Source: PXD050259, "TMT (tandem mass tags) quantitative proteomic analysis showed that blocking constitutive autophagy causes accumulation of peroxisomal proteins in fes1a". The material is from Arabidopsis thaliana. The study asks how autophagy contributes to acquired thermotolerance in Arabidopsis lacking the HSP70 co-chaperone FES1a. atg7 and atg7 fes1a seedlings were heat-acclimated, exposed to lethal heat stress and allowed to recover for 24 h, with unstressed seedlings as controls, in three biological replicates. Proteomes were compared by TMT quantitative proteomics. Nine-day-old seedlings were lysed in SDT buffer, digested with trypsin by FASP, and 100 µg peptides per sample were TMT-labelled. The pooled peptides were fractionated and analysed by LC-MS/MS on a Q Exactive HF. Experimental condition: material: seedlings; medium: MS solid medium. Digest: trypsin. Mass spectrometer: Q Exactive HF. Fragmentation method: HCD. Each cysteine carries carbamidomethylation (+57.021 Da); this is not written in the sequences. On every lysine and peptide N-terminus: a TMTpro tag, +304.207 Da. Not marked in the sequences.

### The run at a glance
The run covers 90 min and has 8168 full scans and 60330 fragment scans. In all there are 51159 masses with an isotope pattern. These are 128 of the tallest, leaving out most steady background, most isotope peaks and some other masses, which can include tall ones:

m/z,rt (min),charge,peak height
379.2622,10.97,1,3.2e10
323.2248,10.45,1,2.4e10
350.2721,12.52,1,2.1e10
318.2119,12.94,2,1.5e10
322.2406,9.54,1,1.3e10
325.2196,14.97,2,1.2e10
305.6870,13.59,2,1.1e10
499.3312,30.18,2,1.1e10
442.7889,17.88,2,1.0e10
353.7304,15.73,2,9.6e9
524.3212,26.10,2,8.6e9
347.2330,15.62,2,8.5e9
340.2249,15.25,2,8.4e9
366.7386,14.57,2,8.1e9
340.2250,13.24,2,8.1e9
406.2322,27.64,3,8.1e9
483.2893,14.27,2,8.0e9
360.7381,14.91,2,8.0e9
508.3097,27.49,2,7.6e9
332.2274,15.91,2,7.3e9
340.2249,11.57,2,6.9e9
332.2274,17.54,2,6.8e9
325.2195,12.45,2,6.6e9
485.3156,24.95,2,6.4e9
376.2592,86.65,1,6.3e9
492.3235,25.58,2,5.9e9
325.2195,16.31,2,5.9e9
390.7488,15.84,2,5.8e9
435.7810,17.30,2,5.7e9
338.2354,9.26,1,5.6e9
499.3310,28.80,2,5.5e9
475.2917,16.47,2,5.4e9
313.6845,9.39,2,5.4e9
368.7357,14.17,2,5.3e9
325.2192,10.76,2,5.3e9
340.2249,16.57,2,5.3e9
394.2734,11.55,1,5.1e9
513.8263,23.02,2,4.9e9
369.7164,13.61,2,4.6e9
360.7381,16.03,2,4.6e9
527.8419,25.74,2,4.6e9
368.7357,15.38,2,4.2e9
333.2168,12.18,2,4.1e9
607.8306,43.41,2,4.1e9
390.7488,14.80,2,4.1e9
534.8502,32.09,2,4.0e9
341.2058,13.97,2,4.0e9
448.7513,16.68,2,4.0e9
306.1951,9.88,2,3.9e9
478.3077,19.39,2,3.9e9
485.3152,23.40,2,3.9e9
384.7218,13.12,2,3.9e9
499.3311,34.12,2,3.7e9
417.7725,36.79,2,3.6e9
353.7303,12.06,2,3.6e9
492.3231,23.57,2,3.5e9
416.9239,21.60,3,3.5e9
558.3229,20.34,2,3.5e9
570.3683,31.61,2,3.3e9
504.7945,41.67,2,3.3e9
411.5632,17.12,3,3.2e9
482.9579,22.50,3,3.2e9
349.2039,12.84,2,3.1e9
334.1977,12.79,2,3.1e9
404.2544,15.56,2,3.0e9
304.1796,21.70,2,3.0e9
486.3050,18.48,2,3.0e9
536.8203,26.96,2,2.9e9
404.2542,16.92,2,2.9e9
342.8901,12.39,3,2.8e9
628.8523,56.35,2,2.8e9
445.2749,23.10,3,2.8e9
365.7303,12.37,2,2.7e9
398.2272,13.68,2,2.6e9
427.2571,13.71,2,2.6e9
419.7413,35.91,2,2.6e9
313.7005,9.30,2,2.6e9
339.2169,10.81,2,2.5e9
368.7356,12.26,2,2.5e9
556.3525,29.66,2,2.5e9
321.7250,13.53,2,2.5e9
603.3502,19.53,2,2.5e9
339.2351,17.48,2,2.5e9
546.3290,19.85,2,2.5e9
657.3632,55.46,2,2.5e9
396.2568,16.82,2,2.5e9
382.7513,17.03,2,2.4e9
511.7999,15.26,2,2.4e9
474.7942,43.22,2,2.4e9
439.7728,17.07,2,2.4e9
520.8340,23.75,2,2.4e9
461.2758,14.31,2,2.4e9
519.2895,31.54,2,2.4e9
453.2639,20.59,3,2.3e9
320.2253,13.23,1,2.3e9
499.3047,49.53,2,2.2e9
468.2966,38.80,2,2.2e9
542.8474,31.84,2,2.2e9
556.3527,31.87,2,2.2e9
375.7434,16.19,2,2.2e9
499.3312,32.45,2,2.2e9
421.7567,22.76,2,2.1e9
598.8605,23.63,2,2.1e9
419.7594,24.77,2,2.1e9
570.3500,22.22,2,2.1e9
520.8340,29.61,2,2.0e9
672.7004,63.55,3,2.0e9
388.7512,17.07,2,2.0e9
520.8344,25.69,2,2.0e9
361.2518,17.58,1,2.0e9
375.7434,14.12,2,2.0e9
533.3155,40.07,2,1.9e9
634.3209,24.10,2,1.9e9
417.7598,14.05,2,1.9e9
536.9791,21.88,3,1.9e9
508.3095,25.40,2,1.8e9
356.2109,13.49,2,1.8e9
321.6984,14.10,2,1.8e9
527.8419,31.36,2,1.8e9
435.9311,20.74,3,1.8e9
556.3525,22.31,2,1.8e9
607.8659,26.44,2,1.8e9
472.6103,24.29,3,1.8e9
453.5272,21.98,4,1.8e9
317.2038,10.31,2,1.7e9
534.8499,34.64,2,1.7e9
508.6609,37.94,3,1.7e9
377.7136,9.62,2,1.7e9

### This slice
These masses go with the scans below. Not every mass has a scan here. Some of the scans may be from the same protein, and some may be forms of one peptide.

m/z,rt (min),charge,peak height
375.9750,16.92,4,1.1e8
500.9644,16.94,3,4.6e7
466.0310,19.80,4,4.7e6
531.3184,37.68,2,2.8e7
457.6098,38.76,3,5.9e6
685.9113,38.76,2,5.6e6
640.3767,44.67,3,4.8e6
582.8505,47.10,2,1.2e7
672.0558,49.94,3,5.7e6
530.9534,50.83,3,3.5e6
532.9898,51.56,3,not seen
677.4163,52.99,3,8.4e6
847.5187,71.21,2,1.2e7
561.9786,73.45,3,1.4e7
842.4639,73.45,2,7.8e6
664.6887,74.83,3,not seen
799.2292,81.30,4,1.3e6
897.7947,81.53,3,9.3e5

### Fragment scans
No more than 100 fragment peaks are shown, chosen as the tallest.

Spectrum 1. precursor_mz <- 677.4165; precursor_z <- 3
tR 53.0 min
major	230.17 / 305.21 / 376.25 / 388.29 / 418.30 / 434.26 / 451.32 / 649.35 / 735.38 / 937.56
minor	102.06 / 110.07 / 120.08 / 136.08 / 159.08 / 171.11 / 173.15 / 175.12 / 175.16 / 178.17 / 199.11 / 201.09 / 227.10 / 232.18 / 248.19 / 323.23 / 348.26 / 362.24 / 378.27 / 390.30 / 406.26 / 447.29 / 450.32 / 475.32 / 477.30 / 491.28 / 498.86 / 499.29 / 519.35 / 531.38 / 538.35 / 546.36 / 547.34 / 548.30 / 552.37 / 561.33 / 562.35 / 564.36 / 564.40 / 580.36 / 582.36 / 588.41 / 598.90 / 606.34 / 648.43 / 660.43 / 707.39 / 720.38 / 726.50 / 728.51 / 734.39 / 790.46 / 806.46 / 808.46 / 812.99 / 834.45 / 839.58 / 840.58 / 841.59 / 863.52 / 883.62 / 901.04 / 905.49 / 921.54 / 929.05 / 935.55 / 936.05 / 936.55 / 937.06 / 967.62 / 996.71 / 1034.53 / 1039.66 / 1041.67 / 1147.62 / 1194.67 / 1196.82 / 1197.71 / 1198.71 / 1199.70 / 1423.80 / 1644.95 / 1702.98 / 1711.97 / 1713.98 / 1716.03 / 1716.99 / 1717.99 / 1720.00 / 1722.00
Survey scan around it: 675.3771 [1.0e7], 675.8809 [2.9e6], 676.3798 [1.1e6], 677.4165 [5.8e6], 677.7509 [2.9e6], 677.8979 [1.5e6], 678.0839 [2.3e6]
Peak identities: 451.32 is y1 | 305.21 is tag ion | 735.38 is b4 | 406.26 is b1 | 1034.53 is b7 | 834.45 is b5 | 606.34 is b3 | 905.49 is b6 | 477.30 is b2 | 102.06 is immonium E | 1147.62 is b8 | 790.46 is b9^2 | 498.86 is y3^2 | 883.62 is y2 | 707.39 is a4 | 378.27 is a1 | 996.71 is y3 | 598.90 is y5^2 | 812.99 is y9^2 | 806.46 is a5 | 648.43 is y6^2
Peptide: TAEEVAELKK, probability 99%
From: Peroxisomal and mitochondrial division factor 1 (PMD1, Q9LXR8)

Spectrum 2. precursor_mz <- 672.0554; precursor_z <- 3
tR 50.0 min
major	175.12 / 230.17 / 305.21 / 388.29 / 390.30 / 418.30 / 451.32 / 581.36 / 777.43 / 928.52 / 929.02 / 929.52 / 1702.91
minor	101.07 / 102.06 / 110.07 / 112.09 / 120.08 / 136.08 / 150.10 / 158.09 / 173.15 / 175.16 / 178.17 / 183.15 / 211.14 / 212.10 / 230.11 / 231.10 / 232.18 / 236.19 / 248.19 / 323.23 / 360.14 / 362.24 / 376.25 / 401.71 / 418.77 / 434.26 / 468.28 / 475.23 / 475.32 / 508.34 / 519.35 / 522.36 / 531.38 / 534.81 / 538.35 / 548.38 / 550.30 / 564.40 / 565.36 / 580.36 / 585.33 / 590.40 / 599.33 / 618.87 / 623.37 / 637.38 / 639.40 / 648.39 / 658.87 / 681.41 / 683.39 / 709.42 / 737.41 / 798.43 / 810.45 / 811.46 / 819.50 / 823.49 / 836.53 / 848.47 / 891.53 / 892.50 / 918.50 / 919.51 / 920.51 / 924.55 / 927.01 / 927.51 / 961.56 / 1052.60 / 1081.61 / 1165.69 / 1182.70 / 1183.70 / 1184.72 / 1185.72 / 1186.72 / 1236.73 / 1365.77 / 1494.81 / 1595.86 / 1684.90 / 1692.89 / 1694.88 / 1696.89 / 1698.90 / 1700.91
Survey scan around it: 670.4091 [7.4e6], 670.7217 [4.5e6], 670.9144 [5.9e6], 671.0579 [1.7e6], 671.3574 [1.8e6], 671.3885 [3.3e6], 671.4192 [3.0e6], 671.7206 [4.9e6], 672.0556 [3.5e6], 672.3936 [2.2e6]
Peak identities: 305.21 is tag ion | 418.30 is b1 | 175.12 is y1 | 390.30 is a1 | 777.43 is b4 | 848.47 is b5 | 648.39 is b3 | 102.06 is immonium E | 1052.60 is y6 | 418.77 is y4^2 | 101.07 is immonium Q | 798.43 is y11^2 | 519.35 is b2 | 1595.86 is y11 | 1165.69 is y7 | 1236.73 is y8 | 836.53 is y4 | 112.09 is immonium R-NH3 | 1365.77 is y9 | 961.56 is b6 | 618.87 is y8^2 | 590.40 is y2-NH3 | 158.09 is y1-NH3 | 1494.81 is y10 | 360.14 is internal-TEE | 819.50 is y4-NH3 | 683.39 is y9^2
Peptide: LTEEALSETQKR isolated at M+1, probability 99%
From: Peroxisomal and mitochondrial division factor 1 (PMD1, Q9LXR8)

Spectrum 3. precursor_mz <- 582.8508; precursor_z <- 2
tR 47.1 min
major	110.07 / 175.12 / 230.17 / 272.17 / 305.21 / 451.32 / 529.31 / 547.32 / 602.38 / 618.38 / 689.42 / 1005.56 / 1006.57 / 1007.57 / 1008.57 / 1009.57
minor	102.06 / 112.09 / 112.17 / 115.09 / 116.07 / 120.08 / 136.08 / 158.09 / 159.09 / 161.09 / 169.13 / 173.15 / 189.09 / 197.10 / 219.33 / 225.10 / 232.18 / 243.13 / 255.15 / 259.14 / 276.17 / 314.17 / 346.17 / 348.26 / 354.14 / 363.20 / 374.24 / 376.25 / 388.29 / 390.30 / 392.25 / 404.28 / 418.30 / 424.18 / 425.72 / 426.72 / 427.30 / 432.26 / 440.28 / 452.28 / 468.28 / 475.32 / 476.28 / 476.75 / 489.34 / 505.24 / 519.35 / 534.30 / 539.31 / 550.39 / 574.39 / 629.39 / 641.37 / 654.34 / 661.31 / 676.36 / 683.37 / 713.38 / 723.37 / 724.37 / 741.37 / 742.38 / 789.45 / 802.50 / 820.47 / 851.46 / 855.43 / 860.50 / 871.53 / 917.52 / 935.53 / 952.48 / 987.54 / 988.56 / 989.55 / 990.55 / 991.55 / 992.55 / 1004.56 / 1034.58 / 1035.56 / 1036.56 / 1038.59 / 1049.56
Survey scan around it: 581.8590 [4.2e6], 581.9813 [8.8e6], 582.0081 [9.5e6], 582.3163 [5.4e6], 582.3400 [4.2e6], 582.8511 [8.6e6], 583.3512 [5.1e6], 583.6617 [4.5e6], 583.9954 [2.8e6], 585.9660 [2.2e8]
Peak identities: 175.12 is y1 | 689.42 is b4 | 529.31 is y5-H2O | 547.32 is y5 | 305.21 is tag ion | 618.38 is b3 | 158.09 is y1-NH3 | 376.25 is b1 | 489.34 is b2 | 112.09 is immonium R-NH3 | 314.17 is internal-LEA | 276.17 is y2 | 789.45 is y7 | 346.17 is y3-NH3 | 259.14 is y2-NH3 | 802.50 is b5 | 102.06 is immonium E | 363.20 is y3 | 676.36 is y6 | 476.28 is y4 | 348.26 is a1 | 871.53 is b6-H2O
Peptide: ALEAISTR, probability 99%
From: Peroxisomal and mitochondrial division factor 1 (PMD1, Q9LXR8)

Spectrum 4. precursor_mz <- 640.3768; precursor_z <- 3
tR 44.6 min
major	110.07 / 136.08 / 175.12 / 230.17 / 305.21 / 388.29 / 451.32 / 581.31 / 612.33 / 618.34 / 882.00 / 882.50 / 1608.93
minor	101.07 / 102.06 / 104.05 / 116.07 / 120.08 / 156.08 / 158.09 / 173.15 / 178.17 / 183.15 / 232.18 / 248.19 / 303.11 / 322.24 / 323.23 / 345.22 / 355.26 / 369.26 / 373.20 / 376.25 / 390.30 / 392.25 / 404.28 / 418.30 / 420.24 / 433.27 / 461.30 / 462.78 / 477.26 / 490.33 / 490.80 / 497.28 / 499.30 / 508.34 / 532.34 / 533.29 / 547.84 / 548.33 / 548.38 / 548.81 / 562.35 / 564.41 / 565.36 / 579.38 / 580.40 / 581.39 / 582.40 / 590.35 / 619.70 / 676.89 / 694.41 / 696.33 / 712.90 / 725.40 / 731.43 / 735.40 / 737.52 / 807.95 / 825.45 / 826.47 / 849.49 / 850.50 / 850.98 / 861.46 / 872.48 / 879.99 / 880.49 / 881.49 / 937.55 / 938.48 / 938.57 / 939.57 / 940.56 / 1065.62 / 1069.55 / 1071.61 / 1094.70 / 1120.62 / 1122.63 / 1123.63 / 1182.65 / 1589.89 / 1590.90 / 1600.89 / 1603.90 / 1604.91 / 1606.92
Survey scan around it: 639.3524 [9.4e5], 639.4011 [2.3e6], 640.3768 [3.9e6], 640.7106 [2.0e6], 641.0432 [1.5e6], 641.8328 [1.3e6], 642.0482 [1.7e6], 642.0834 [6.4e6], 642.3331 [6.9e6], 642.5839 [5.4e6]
Peak identities: 305.21 is tag ion | 451.32 is y1 | 547.84 is b4^2 | 565.36 is y2 | 825.45 is y4 | 369.26 is b1^2 | 694.41 is y3 | 548.33 is y2-NH3 | 102.06 is immonium E | 490.33 is b3^2 | 104.05 is immonium M | 737.52 is b1
Peptide: KIEDMENK, probability 90%
From: Peroxisomal and mitochondrial division factor 1 (PMD1, Q9LXR8)

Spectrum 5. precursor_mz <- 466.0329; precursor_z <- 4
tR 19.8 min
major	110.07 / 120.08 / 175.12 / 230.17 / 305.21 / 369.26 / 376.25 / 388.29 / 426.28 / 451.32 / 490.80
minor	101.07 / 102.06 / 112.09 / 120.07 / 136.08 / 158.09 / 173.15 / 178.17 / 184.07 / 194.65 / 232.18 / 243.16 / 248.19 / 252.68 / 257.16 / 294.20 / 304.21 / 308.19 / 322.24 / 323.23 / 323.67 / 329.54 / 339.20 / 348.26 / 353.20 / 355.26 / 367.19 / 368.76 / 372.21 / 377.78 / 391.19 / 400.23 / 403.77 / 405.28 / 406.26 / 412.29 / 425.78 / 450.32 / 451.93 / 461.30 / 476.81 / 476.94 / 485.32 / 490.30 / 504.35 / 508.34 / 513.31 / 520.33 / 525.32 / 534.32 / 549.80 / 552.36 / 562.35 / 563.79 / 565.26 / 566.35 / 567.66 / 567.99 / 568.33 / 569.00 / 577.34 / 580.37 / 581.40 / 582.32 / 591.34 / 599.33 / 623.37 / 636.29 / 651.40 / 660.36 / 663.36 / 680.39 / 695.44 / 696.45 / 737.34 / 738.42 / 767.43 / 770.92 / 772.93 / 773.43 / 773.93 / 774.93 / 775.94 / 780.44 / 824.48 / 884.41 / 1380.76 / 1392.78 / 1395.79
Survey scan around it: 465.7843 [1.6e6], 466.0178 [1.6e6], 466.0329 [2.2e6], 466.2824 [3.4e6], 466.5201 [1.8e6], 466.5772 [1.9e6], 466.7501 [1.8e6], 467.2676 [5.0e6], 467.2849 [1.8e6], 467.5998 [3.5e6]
Peak identities: 305.21 is tag ion | 451.32 is y1 | 102.06 is immonium E | 508.34 is y2 | 451.93 is b6^3 | 406.26 is b1 | 112.09 is immonium R-NH3 | 623.37 is y3 | 339.20 is b3^2 | 1392.78 is b7-H2O | 660.36 is b3-NH3
Peptide: TRDEKDGK, probability 70%
From: tRNA-dihydrouridine(16/17) synthase [NAD(P)(+)] (At5g67220, A0A178U7R5), if the peptide is right
Another precursor seems to contribute: AHFTASSSER, charge 3, m/z 466.24; its peaks: 175.12 is y1 | 391.19 is y3 | 513.31 is b2 | 565.26 is y5 | 636.29 is y6 | 737.34 is y7 | 884.41 is y8

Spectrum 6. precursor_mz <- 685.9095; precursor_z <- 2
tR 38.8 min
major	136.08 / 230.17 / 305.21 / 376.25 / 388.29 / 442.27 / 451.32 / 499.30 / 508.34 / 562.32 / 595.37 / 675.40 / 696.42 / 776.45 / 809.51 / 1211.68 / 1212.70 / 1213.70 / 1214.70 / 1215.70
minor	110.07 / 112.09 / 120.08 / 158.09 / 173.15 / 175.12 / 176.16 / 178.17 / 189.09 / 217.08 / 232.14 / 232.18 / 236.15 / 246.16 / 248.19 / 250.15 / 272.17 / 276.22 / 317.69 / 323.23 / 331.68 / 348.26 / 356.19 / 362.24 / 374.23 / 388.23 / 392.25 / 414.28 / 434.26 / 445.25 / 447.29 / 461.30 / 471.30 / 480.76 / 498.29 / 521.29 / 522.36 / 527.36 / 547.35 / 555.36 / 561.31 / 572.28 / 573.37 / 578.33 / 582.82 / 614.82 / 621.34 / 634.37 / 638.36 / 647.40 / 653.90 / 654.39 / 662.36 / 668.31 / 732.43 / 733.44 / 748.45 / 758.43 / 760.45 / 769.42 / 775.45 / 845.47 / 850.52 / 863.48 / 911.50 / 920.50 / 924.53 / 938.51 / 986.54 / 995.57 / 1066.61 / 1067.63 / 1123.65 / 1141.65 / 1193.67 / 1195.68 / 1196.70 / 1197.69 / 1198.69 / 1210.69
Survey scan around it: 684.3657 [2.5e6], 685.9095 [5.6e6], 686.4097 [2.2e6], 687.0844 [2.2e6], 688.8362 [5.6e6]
Peak identities: 562.32 is b3 | 305.21 is tag ion | 376.25 is b1 | 451.32 is y1 | 595.37 is y3 | 809.51 is y5 | 675.40 is b4 | 508.34 is y2 | 696.42 is y4 | 776.45 is b5 | 447.29 is b2 | 348.26 is a1 | 995.57 is y7 | 863.48 is b6 | 924.53 is y6 | 920.50 is b7 | 647.40 is a4 | 845.47 is b6-H2O | 758.43 is b5-H2O | 498.29 is y7^2 | 748.45 is a5
Peptide: AADLTSGK, probability 99%
From: Sucrose-phosphate synthase 4 (SPS4, F4JLK2)

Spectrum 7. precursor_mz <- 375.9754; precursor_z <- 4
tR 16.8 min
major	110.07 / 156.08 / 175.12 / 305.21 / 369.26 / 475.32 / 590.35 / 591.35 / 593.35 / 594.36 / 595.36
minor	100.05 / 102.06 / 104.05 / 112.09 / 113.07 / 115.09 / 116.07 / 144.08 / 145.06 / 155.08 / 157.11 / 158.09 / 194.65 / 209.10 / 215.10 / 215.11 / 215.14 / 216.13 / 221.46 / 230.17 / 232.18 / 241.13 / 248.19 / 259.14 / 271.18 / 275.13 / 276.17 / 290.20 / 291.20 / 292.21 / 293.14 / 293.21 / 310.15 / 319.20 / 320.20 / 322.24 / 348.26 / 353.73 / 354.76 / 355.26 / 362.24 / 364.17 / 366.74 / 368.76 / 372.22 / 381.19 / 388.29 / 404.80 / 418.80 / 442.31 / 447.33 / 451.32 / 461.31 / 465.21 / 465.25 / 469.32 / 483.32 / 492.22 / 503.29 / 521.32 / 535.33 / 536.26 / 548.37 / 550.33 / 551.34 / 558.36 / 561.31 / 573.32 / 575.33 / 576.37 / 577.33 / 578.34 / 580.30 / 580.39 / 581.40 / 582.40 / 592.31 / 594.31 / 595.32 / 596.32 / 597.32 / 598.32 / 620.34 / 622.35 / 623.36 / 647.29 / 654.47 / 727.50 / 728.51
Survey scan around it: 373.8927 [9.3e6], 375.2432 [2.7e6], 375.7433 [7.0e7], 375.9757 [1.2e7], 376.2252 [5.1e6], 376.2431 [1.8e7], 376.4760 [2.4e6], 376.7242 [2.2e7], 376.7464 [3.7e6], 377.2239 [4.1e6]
Peak identities: 369.26 is b1^2 | 110.07 is immonium H | 305.21 is tag ion | 156.08 is y1 | 418.80 is b2^2 | 275.13 is y2-H2O | 102.06 is immonium E | 483.32 is b3^2 | 364.17 is y3 | 293.14 is y2 | 536.26 is y5 | 647.29 is y6-H2O
Peptide: KVEATAHH, probability 90%
From: ATP synthase E chain (At5g15320, Q8GXE7)

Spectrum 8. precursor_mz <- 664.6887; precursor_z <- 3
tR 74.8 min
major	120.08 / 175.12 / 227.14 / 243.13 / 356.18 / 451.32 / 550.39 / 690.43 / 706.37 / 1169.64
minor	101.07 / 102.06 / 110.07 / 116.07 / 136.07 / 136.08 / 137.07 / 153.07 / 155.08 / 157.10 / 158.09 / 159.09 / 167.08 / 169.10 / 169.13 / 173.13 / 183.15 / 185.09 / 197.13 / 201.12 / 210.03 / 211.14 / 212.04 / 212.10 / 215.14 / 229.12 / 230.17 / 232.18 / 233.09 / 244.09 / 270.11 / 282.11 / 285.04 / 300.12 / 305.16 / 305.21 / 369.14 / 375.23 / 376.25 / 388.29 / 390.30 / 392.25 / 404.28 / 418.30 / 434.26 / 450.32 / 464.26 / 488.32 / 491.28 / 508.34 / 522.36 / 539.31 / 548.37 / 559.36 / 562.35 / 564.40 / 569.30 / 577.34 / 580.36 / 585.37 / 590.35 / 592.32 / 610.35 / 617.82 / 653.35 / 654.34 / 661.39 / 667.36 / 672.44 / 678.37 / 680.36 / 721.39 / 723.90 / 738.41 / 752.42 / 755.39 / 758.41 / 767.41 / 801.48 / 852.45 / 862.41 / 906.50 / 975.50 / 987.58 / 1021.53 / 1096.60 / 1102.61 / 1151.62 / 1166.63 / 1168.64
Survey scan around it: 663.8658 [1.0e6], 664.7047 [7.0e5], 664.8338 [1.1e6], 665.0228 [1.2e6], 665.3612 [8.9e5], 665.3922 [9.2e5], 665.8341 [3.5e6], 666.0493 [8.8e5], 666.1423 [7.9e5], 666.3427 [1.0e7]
Peak identities: 706.37 is b4 | 175.12 is y1 | 305.21 is tag ion | 102.06 is immonium E | 801.48 is y7 | 672.44 is y6 | 559.36 is y5 | 434.26 is b1 | 592.32 is b3 | 158.09 is y1-NH3 | 375.23 is y3 | 491.28 is b2 | 488.32 is y4 | 1102.61 is y10 | 987.58 is y9 | 678.37 is a4
Peptide: EGTNPSDSVELALSLR, probability 90%
From: hypothetical protein (At3g07670, A0A384KCR9)

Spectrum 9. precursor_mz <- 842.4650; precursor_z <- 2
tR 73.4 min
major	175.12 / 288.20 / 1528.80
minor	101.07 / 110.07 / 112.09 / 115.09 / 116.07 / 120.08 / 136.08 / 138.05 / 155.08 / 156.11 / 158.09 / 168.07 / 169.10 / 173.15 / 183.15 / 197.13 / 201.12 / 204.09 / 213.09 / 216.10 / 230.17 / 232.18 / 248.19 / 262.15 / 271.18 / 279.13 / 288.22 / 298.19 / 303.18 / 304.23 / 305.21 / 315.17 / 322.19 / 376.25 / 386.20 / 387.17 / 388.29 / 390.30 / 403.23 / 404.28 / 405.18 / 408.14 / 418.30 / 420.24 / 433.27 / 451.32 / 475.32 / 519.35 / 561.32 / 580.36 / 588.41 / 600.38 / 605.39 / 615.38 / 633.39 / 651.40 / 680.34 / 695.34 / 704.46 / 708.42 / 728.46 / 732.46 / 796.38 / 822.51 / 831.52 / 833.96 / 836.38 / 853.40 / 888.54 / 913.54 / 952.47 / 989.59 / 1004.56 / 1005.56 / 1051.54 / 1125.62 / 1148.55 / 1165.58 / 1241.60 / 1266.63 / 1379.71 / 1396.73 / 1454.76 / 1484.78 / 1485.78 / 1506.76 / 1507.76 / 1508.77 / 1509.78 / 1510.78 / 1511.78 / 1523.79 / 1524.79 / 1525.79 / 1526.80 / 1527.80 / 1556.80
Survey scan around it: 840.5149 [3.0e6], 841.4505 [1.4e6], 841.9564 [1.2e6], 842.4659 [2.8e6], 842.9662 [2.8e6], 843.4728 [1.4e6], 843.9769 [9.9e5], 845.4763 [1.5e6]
Peak identities: 288.20 is y2 | 175.12 is y1 | 418.30 is b1 | 305.21 is tag ion | 633.39 is b3 | 732.46 is b4 | 390.30 is a1 | 136.08 is immonium Y | 1266.63 is y11 | 831.52 is b5 | 271.18 is y2-NH3 | 403.23 is y3 | 853.40 is y7 | 158.09 is y1-NH3 | 519.35 is b2 | 952.47 is y8 | 704.46 is a4 | 315.17 is internal-TNV | 1165.58 is y10 | 112.09 is immonium R-NH3 | 408.14 is internal-YED | 888.54 is b6 | 1051.54 is y9 | 386.20 is y3-NH3 | 216.10 is internal-TN | 1396.73 is b10 | 833.96 is parent-NH3^2 | 1379.71 is b10-NH3 | 695.34 is y5 | 605.39 is a3 | 989.59 is b7 | 1148.55 is y10-NH3 | 836.38 is y7-NH3 | 796.38 is y6 | 615.38 is b3-H2O
Peptide: ITNVVGTYEDLR, probability 99%
From: hypothetical protein (At3g07670, A0A384KCR9)

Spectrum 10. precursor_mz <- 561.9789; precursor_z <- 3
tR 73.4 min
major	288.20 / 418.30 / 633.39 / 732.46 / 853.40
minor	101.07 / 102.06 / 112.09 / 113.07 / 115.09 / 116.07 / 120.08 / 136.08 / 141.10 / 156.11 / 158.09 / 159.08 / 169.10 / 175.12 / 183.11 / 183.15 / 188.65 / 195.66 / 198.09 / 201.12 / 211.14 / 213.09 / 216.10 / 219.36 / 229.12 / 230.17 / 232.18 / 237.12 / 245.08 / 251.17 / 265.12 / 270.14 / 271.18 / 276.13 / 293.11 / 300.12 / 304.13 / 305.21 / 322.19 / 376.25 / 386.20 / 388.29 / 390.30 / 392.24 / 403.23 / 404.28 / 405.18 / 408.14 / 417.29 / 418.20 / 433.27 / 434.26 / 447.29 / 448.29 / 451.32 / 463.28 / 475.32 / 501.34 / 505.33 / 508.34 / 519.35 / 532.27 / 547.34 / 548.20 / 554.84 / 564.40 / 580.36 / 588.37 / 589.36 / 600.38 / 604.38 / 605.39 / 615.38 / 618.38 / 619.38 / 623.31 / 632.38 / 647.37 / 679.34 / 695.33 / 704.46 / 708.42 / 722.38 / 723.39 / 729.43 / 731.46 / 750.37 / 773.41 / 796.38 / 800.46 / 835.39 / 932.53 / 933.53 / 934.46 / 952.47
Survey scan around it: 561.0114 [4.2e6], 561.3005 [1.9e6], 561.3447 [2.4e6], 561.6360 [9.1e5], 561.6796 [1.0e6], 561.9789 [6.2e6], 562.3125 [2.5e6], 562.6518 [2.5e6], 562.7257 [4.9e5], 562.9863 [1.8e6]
The same neutral mass as scan 9, at another charge and at about the same time. Recurring here: scan 9's b4, y1, y2, y3, y5, y6, y7 and y8.
Peak identities: 633.39 is b3 | 288.20 is y2 | 853.40 is y7 | 418.30 is b1 | 732.46 is b4 | 175.12 is y1 | 136.08 is immonium Y | 519.35 is b2 | 305.21 is tag ion | 952.47 is y8 | 704.46 is a4 | 501.34 is b2-H2O | 390.30 is a1 | 835.39 is y7-H2O | 695.33 is y5 | 605.39 is a3 | 615.38 is b3-H2O | 532.27 is y4 | 271.18 is y2-NH3 | 158.09 is y1-NH3 | 796.38 is y6 | 403.23 is y3 | 102.06 is immonium E | 408.14 is internal-YED | 237.12 is internal-TY-CO | 229.12 is internal-DL | 934.46 is y8-H2O | 198.09 is internal-TN-H2O | 201.12 is internal-DL-CO | 112.09 is immonium R-NH3 | 293.11 is internal-YE | 265.12 is internal-TY | 245.08 is internal-ED | 386.20 is y3-NH3 | 216.10 is internal-TN | 159.08 is internal-GT | 418.20 is y7-H2O^2
Peptide: ITNVVGTYEDLR, probability 99%
From: hypothetical protein (At3g07670, A0A384KCR9)

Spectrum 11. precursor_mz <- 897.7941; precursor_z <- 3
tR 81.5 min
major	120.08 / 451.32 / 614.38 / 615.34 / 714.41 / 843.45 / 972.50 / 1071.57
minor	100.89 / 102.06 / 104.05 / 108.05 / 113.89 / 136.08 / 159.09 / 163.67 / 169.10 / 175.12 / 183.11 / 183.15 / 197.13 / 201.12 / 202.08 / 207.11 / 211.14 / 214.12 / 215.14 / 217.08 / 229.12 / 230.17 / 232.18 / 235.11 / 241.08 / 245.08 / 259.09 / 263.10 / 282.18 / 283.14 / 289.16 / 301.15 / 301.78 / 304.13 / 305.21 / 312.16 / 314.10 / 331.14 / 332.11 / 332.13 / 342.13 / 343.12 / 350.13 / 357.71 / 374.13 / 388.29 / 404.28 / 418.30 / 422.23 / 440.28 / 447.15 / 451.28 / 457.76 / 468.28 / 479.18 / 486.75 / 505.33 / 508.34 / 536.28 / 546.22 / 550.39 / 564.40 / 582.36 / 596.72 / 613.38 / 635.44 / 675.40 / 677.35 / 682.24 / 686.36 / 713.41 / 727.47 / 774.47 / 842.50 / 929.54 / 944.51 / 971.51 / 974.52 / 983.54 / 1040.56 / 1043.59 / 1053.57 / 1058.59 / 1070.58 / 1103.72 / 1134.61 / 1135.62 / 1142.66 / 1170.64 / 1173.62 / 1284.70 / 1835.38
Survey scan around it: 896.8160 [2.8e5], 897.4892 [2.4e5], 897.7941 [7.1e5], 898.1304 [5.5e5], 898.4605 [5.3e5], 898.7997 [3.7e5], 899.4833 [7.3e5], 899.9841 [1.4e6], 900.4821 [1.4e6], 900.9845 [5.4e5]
Peak identities: 451.32 is y1 | 972.50 is b5 | 614.38 is y2 | 714.41 is b3 | 1071.57 is b6 | 843.45 is b4 | 615.34 is b2 | 120.08 is immonium F | 727.47 is y3 | 102.06 is immonium E | 1170.64 is b7 | 468.28 is b1 | 305.21 is tag ion | 245.08 is internal-DE | 136.08 is immonium Y | 842.50 is y4 | 929.54 is y5 | 202.08 is internal-NS | 259.09 is internal-EE | 235.11 is internal-SF | 350.13 is internal-SFD | 217.08 is internal-ES | 229.12 is internal-VE | 283.14 is internal-VNS-H2O | 214.12 is internal-VN | 263.10 is internal-FD | 201.12 is internal-VE-CO | 1284.70 is b8 | 479.18 is internal-SFDE | 207.11 is internal-SF-CO | 241.08 is internal-EE-H2O | 1053.57 is b6-H2O | 301.15 is internal-VNS | 332.11 is internal-DES | 314.10 is internal-DES-H2O | 332.13 is internal-SFD-H2O | 440.28 is a1 | 1040.56 is y6-H2O
Peptide: YFVEEVVNSFDESDLYK, probability 99%
From: Sucrose-phosphate synthase 4 (SPS4, F4JLK2)

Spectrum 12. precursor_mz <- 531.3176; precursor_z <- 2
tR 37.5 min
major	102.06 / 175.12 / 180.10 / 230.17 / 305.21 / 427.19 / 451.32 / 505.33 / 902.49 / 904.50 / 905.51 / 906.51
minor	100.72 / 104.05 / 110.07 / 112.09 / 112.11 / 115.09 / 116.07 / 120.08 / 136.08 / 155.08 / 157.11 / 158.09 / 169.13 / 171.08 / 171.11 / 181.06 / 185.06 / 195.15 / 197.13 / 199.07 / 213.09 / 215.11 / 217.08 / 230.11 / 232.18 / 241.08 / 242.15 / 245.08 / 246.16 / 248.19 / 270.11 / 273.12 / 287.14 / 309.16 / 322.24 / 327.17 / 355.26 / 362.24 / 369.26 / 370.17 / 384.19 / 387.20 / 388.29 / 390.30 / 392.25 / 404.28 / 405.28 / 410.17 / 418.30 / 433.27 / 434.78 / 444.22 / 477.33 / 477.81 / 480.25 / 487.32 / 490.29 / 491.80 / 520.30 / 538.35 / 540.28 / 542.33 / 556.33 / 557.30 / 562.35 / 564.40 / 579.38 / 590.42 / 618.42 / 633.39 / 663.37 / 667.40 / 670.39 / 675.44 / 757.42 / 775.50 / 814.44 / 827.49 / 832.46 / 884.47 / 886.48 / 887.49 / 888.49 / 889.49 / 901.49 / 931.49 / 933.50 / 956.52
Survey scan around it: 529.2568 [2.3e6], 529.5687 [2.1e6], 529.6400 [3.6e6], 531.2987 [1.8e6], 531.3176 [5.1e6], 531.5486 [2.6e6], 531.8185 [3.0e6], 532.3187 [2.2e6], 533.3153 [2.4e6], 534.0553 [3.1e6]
Peak identities: 175.12 is y1 | 305.21 is tag ion | 427.19 is y4-NH3 | 505.33 is b2 | 392.25 is b1 | 618.42 is b3 | 370.17 is y3-NH3 | 675.44 is b4 | 444.22 is y4 | 158.09 is y1-NH3 | 112.09 is immonium R-NH3 | 270.11 is internal-GPD | 540.28 is y5-NH3 | 387.20 is y3 | 273.12 is y2-NH3 | 477.33 is a2 | 557.30 is y5 | 590.42 is a3 | 670.39 is y6 | 487.32 is b2-H2O | 157.11 is y1-H2O
Peptide: SLIGPDR, probability 98%
From: Sucrose-phosphate synthase 4 (SPS4, F4JLK2)

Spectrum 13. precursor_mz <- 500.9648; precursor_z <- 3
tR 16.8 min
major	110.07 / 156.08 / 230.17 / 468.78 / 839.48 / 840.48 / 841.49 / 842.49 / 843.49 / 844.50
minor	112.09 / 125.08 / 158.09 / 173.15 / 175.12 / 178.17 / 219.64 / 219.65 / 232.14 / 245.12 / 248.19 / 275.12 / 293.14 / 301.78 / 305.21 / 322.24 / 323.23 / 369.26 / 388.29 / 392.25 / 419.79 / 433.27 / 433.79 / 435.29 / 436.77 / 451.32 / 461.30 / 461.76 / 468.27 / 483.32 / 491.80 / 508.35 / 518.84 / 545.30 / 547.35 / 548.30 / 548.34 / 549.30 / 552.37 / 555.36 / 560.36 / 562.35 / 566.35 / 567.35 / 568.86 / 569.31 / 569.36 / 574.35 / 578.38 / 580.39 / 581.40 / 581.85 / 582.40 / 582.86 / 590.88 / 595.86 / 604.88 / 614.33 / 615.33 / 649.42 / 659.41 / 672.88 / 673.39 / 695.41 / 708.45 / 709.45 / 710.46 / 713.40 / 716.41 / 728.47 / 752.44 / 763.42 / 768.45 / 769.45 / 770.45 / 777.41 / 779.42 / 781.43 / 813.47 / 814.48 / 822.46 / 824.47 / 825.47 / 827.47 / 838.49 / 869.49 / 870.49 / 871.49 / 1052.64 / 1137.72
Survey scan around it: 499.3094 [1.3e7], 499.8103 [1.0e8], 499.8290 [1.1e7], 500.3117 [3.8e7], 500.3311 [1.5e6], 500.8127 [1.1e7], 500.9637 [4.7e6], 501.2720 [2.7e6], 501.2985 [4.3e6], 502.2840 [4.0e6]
Same neutral mass as scan 7, at another charge and at about the same time. The peaks in common include that scan's b1^2, b3^2, y1 and y2.
Peak identities: 110.07 is immonium H | 156.08 is y1 | 569.36 is b5^2 | 305.21 is tag ion | 604.88 is b6^2 | 275.12 is y2-H2O | 518.84 is b4^2 | 369.26 is b1^2 | 483.32 is b3^2 | 560.36 is b5-H2O^2 | 293.14 is y2 | 1137.72 is b5
Peptide: KVEATAHH, probability 98%
From: ATP synthase E chain (At5g15320, Q8GXE7)

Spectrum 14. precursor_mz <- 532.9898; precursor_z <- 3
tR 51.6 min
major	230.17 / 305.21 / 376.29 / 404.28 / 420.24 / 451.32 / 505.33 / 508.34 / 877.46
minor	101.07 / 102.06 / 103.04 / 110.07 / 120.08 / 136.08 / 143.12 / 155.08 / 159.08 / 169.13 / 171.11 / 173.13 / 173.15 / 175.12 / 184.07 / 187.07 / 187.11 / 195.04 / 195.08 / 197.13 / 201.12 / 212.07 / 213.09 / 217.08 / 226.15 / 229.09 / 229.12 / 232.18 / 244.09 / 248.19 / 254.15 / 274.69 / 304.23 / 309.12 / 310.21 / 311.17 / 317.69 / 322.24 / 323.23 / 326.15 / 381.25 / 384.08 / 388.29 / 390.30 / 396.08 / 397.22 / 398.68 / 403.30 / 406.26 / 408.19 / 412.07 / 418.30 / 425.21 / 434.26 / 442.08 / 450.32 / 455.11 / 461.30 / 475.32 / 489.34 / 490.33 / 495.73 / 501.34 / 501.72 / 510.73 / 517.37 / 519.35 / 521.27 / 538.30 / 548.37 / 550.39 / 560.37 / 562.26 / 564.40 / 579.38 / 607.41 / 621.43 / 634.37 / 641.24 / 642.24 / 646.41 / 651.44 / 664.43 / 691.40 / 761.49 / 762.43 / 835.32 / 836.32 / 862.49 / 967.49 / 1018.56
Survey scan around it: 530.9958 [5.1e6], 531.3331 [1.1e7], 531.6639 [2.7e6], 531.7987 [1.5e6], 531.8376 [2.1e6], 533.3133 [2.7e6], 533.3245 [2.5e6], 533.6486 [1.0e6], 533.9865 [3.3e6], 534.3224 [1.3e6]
Peak identities: 451.32 is y1 | 877.46 is b6 | 305.21 is tag ion | 550.39 is y2 | 691.40 is b4 | 634.37 is b3 | 406.26 is b1 | 621.43 is y3 | 519.35 is b2 | 762.43 is b5 | 244.09 is internal-DGA | 501.34 is b2-H2O
Peptide: TLDGADVAVK, probability 99%
From: hypothetical protein (AT9943_LOCUS8918, A0A7G2ECF9)

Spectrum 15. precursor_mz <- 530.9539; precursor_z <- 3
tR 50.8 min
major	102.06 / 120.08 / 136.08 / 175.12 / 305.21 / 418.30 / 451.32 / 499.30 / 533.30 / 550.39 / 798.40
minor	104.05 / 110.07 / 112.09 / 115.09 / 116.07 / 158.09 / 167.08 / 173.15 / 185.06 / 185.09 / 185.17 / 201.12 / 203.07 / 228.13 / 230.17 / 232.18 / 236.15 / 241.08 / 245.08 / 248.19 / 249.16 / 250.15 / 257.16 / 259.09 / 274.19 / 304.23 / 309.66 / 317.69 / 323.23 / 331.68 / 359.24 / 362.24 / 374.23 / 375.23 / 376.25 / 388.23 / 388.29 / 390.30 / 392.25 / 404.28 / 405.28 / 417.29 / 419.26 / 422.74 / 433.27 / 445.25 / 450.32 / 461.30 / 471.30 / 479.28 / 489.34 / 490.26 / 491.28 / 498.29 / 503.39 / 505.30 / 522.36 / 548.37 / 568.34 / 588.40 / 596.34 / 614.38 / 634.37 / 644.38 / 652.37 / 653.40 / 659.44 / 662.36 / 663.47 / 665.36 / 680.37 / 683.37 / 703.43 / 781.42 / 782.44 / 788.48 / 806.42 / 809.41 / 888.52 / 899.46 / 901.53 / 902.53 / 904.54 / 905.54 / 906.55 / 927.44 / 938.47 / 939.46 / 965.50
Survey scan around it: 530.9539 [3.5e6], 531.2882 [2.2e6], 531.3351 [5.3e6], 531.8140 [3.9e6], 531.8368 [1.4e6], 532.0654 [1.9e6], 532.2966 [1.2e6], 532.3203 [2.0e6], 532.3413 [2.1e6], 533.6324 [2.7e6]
Peak identities: 451.32 is y1 | 120.08 is immonium F | 533.30 is b2 | 102.06 is immonium E | 305.21 is tag ion | 522.36 is y2 | 419.26 is b1 | 104.05 is immonium M | 680.37 is b3 | 809.41 is b4 | 662.36 is b3-H2O | 653.40 is y3 | 652.37 is a3 | 505.30 is a2 | 782.44 is y4 | 781.42 is a4
Peptide: NNFEEMAK, probability 99%
From: hypothetical protein (At3g07670, A0A384KCR9)

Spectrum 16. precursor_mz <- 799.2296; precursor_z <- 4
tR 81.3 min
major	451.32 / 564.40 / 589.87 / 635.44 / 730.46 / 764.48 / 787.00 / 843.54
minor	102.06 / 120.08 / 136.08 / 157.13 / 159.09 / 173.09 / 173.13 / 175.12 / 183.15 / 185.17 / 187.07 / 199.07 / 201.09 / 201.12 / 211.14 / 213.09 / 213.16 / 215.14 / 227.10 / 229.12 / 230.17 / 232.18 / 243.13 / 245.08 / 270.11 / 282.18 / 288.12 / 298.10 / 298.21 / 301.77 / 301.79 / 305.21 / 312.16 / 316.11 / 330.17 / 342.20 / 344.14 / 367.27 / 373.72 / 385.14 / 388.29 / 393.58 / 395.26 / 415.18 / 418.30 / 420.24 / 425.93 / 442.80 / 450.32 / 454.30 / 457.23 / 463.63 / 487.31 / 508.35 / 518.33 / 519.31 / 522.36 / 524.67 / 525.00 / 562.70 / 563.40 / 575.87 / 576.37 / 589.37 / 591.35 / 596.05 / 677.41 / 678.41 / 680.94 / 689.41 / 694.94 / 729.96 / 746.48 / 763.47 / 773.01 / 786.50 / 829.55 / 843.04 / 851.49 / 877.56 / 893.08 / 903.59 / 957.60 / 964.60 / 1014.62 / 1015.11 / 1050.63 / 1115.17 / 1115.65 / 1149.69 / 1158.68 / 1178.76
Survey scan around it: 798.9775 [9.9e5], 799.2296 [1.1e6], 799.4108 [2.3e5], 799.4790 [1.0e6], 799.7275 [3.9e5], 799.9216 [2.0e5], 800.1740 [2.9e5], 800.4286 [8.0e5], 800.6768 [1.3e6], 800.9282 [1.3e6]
Peak identities: 589.87 is b6^2 | 451.32 is y1 | 787.00 is b10^2 | 730.46 is b9^2 | 564.40 is y2 | 843.54 is b11^2 | 635.44 is y3 | 764.48 is y4 | 694.94 is b8^2 | 1015.11 is b14^2 | 282.18 is internal-PIA | 893.08 is b12^2 | 689.41 is b4 | 173.13 is internal-SI-CO | 395.26 is internal-PIAL | 305.21 is tag ion | 957.60 is b13^2 | 420.24 is b1 | 201.09 is internal-AE | 183.15 is internal-PI-CO | 746.48 is y4-H2O | 201.12 is internal-SI | 964.60 is y6 | 344.14 is internal-VED | 243.13 is internal-IE | 1050.63 is b15^2 | 270.11 is internal-AES-H2O | 508.35 is internal-PIALI | 877.56 is y5 | 229.12 is internal-VE | 519.31 is b2 | 102.06 is immonium E | 316.11 is internal-EDA | 211.14 is internal-PI | 187.07 is internal-DA | 245.08 is internal-ED | 330.17 is internal-ESI | 213.16 is internal-IV | 415.18 is internal-VEDA | 215.14 is internal-IE-CO | 312.16 is internal-ESI-H2O | 298.10 is internal-EDA-H2O | 457.23 is internal-IVED | 185.17 is internal-IV-CO | 342.20 is internal-IVE | 173.09 is internal-AE-CO | 288.12 is internal-AES | 298.21 is internal-IAL
Peptide: DVAVGKPIALIVEDAESIEAIK isolated at M+1, probability 99%
From: Dihydrolipoyllysine-residue acetyltransferase component 1 of pyruvate dehydrogenase complex, mitochondrial (LTA3, Q0WQF7)

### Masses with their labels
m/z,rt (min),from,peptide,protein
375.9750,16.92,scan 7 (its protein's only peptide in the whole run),KVEATAHH,ATP synthase E chain (Q8GXE7) (rests on one peptide)
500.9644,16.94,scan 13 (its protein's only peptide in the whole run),KVEATAHH,ATP synthase E chain (Q8GXE7) (rests on one peptide)
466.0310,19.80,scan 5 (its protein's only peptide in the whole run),TRDEKDGK (uncertain),"tRNA-dihydrouridine(16/17) synthase [NAD(P)(+)] (A0A178U7R5), if the peptide is right (rests on one peptide)"
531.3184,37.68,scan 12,SLIGPDR,SPS4
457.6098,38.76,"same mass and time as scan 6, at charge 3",AADLTSGK,SPS4
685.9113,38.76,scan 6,AADLTSGK,SPS4
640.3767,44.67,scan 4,KIEDMENK,PMD1
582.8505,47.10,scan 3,ALEAISTR,PMD1
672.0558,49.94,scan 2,LTEEALSETQKR isolated at M+1,PMD1
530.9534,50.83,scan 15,NNFEEMAK,hypothetical protein (A0A384KCR9)
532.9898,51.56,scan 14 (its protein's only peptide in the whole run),TLDGADVAVK,hypothetical protein (A0A7G2ECF9) (rests on one peptide)
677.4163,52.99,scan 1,TAEEVAELKK,PMD1
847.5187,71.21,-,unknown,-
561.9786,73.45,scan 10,ITNVVGTYEDLR,hypothetical protein (A0A384KCR9)
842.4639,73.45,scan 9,ITNVVGTYEDLR,hypothetical protein (A0A384KCR9)
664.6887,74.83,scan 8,EGTNPSDSVELALSLR,hypothetical protein (A0A384KCR9)
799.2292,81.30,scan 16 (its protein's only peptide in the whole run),DVAVGKPIALIVEDAESIEAIK isolated at M+1,LTA3 (rests on one peptide)
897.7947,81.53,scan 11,YFVEEVVNSFDESDLYK,SPS4

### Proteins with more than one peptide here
- Scans 1, 2, 3 and 4: 4 peptides of Peroxisomal and mitochondrial division factor 1 (PMD1, Q9LXR8). These scans cover residues 28-35, 87-94, 119-128 and 227-238 of its 318 residues.
- Scans 6, 11 and 12: 3 peptides of Sucrose-phosphate synthase 4 (SPS4, F4JLK2). These scans cover residues 66-82, 474-480 and 803-810 of its 1050 residues.
- Scans 8, 9, 10 and 15: 3 peptides of hypothetical protein (At3g07670, A0A384KCR9). These scans cover residues 205-216, 322-337 and 387-394 of its 504 residues.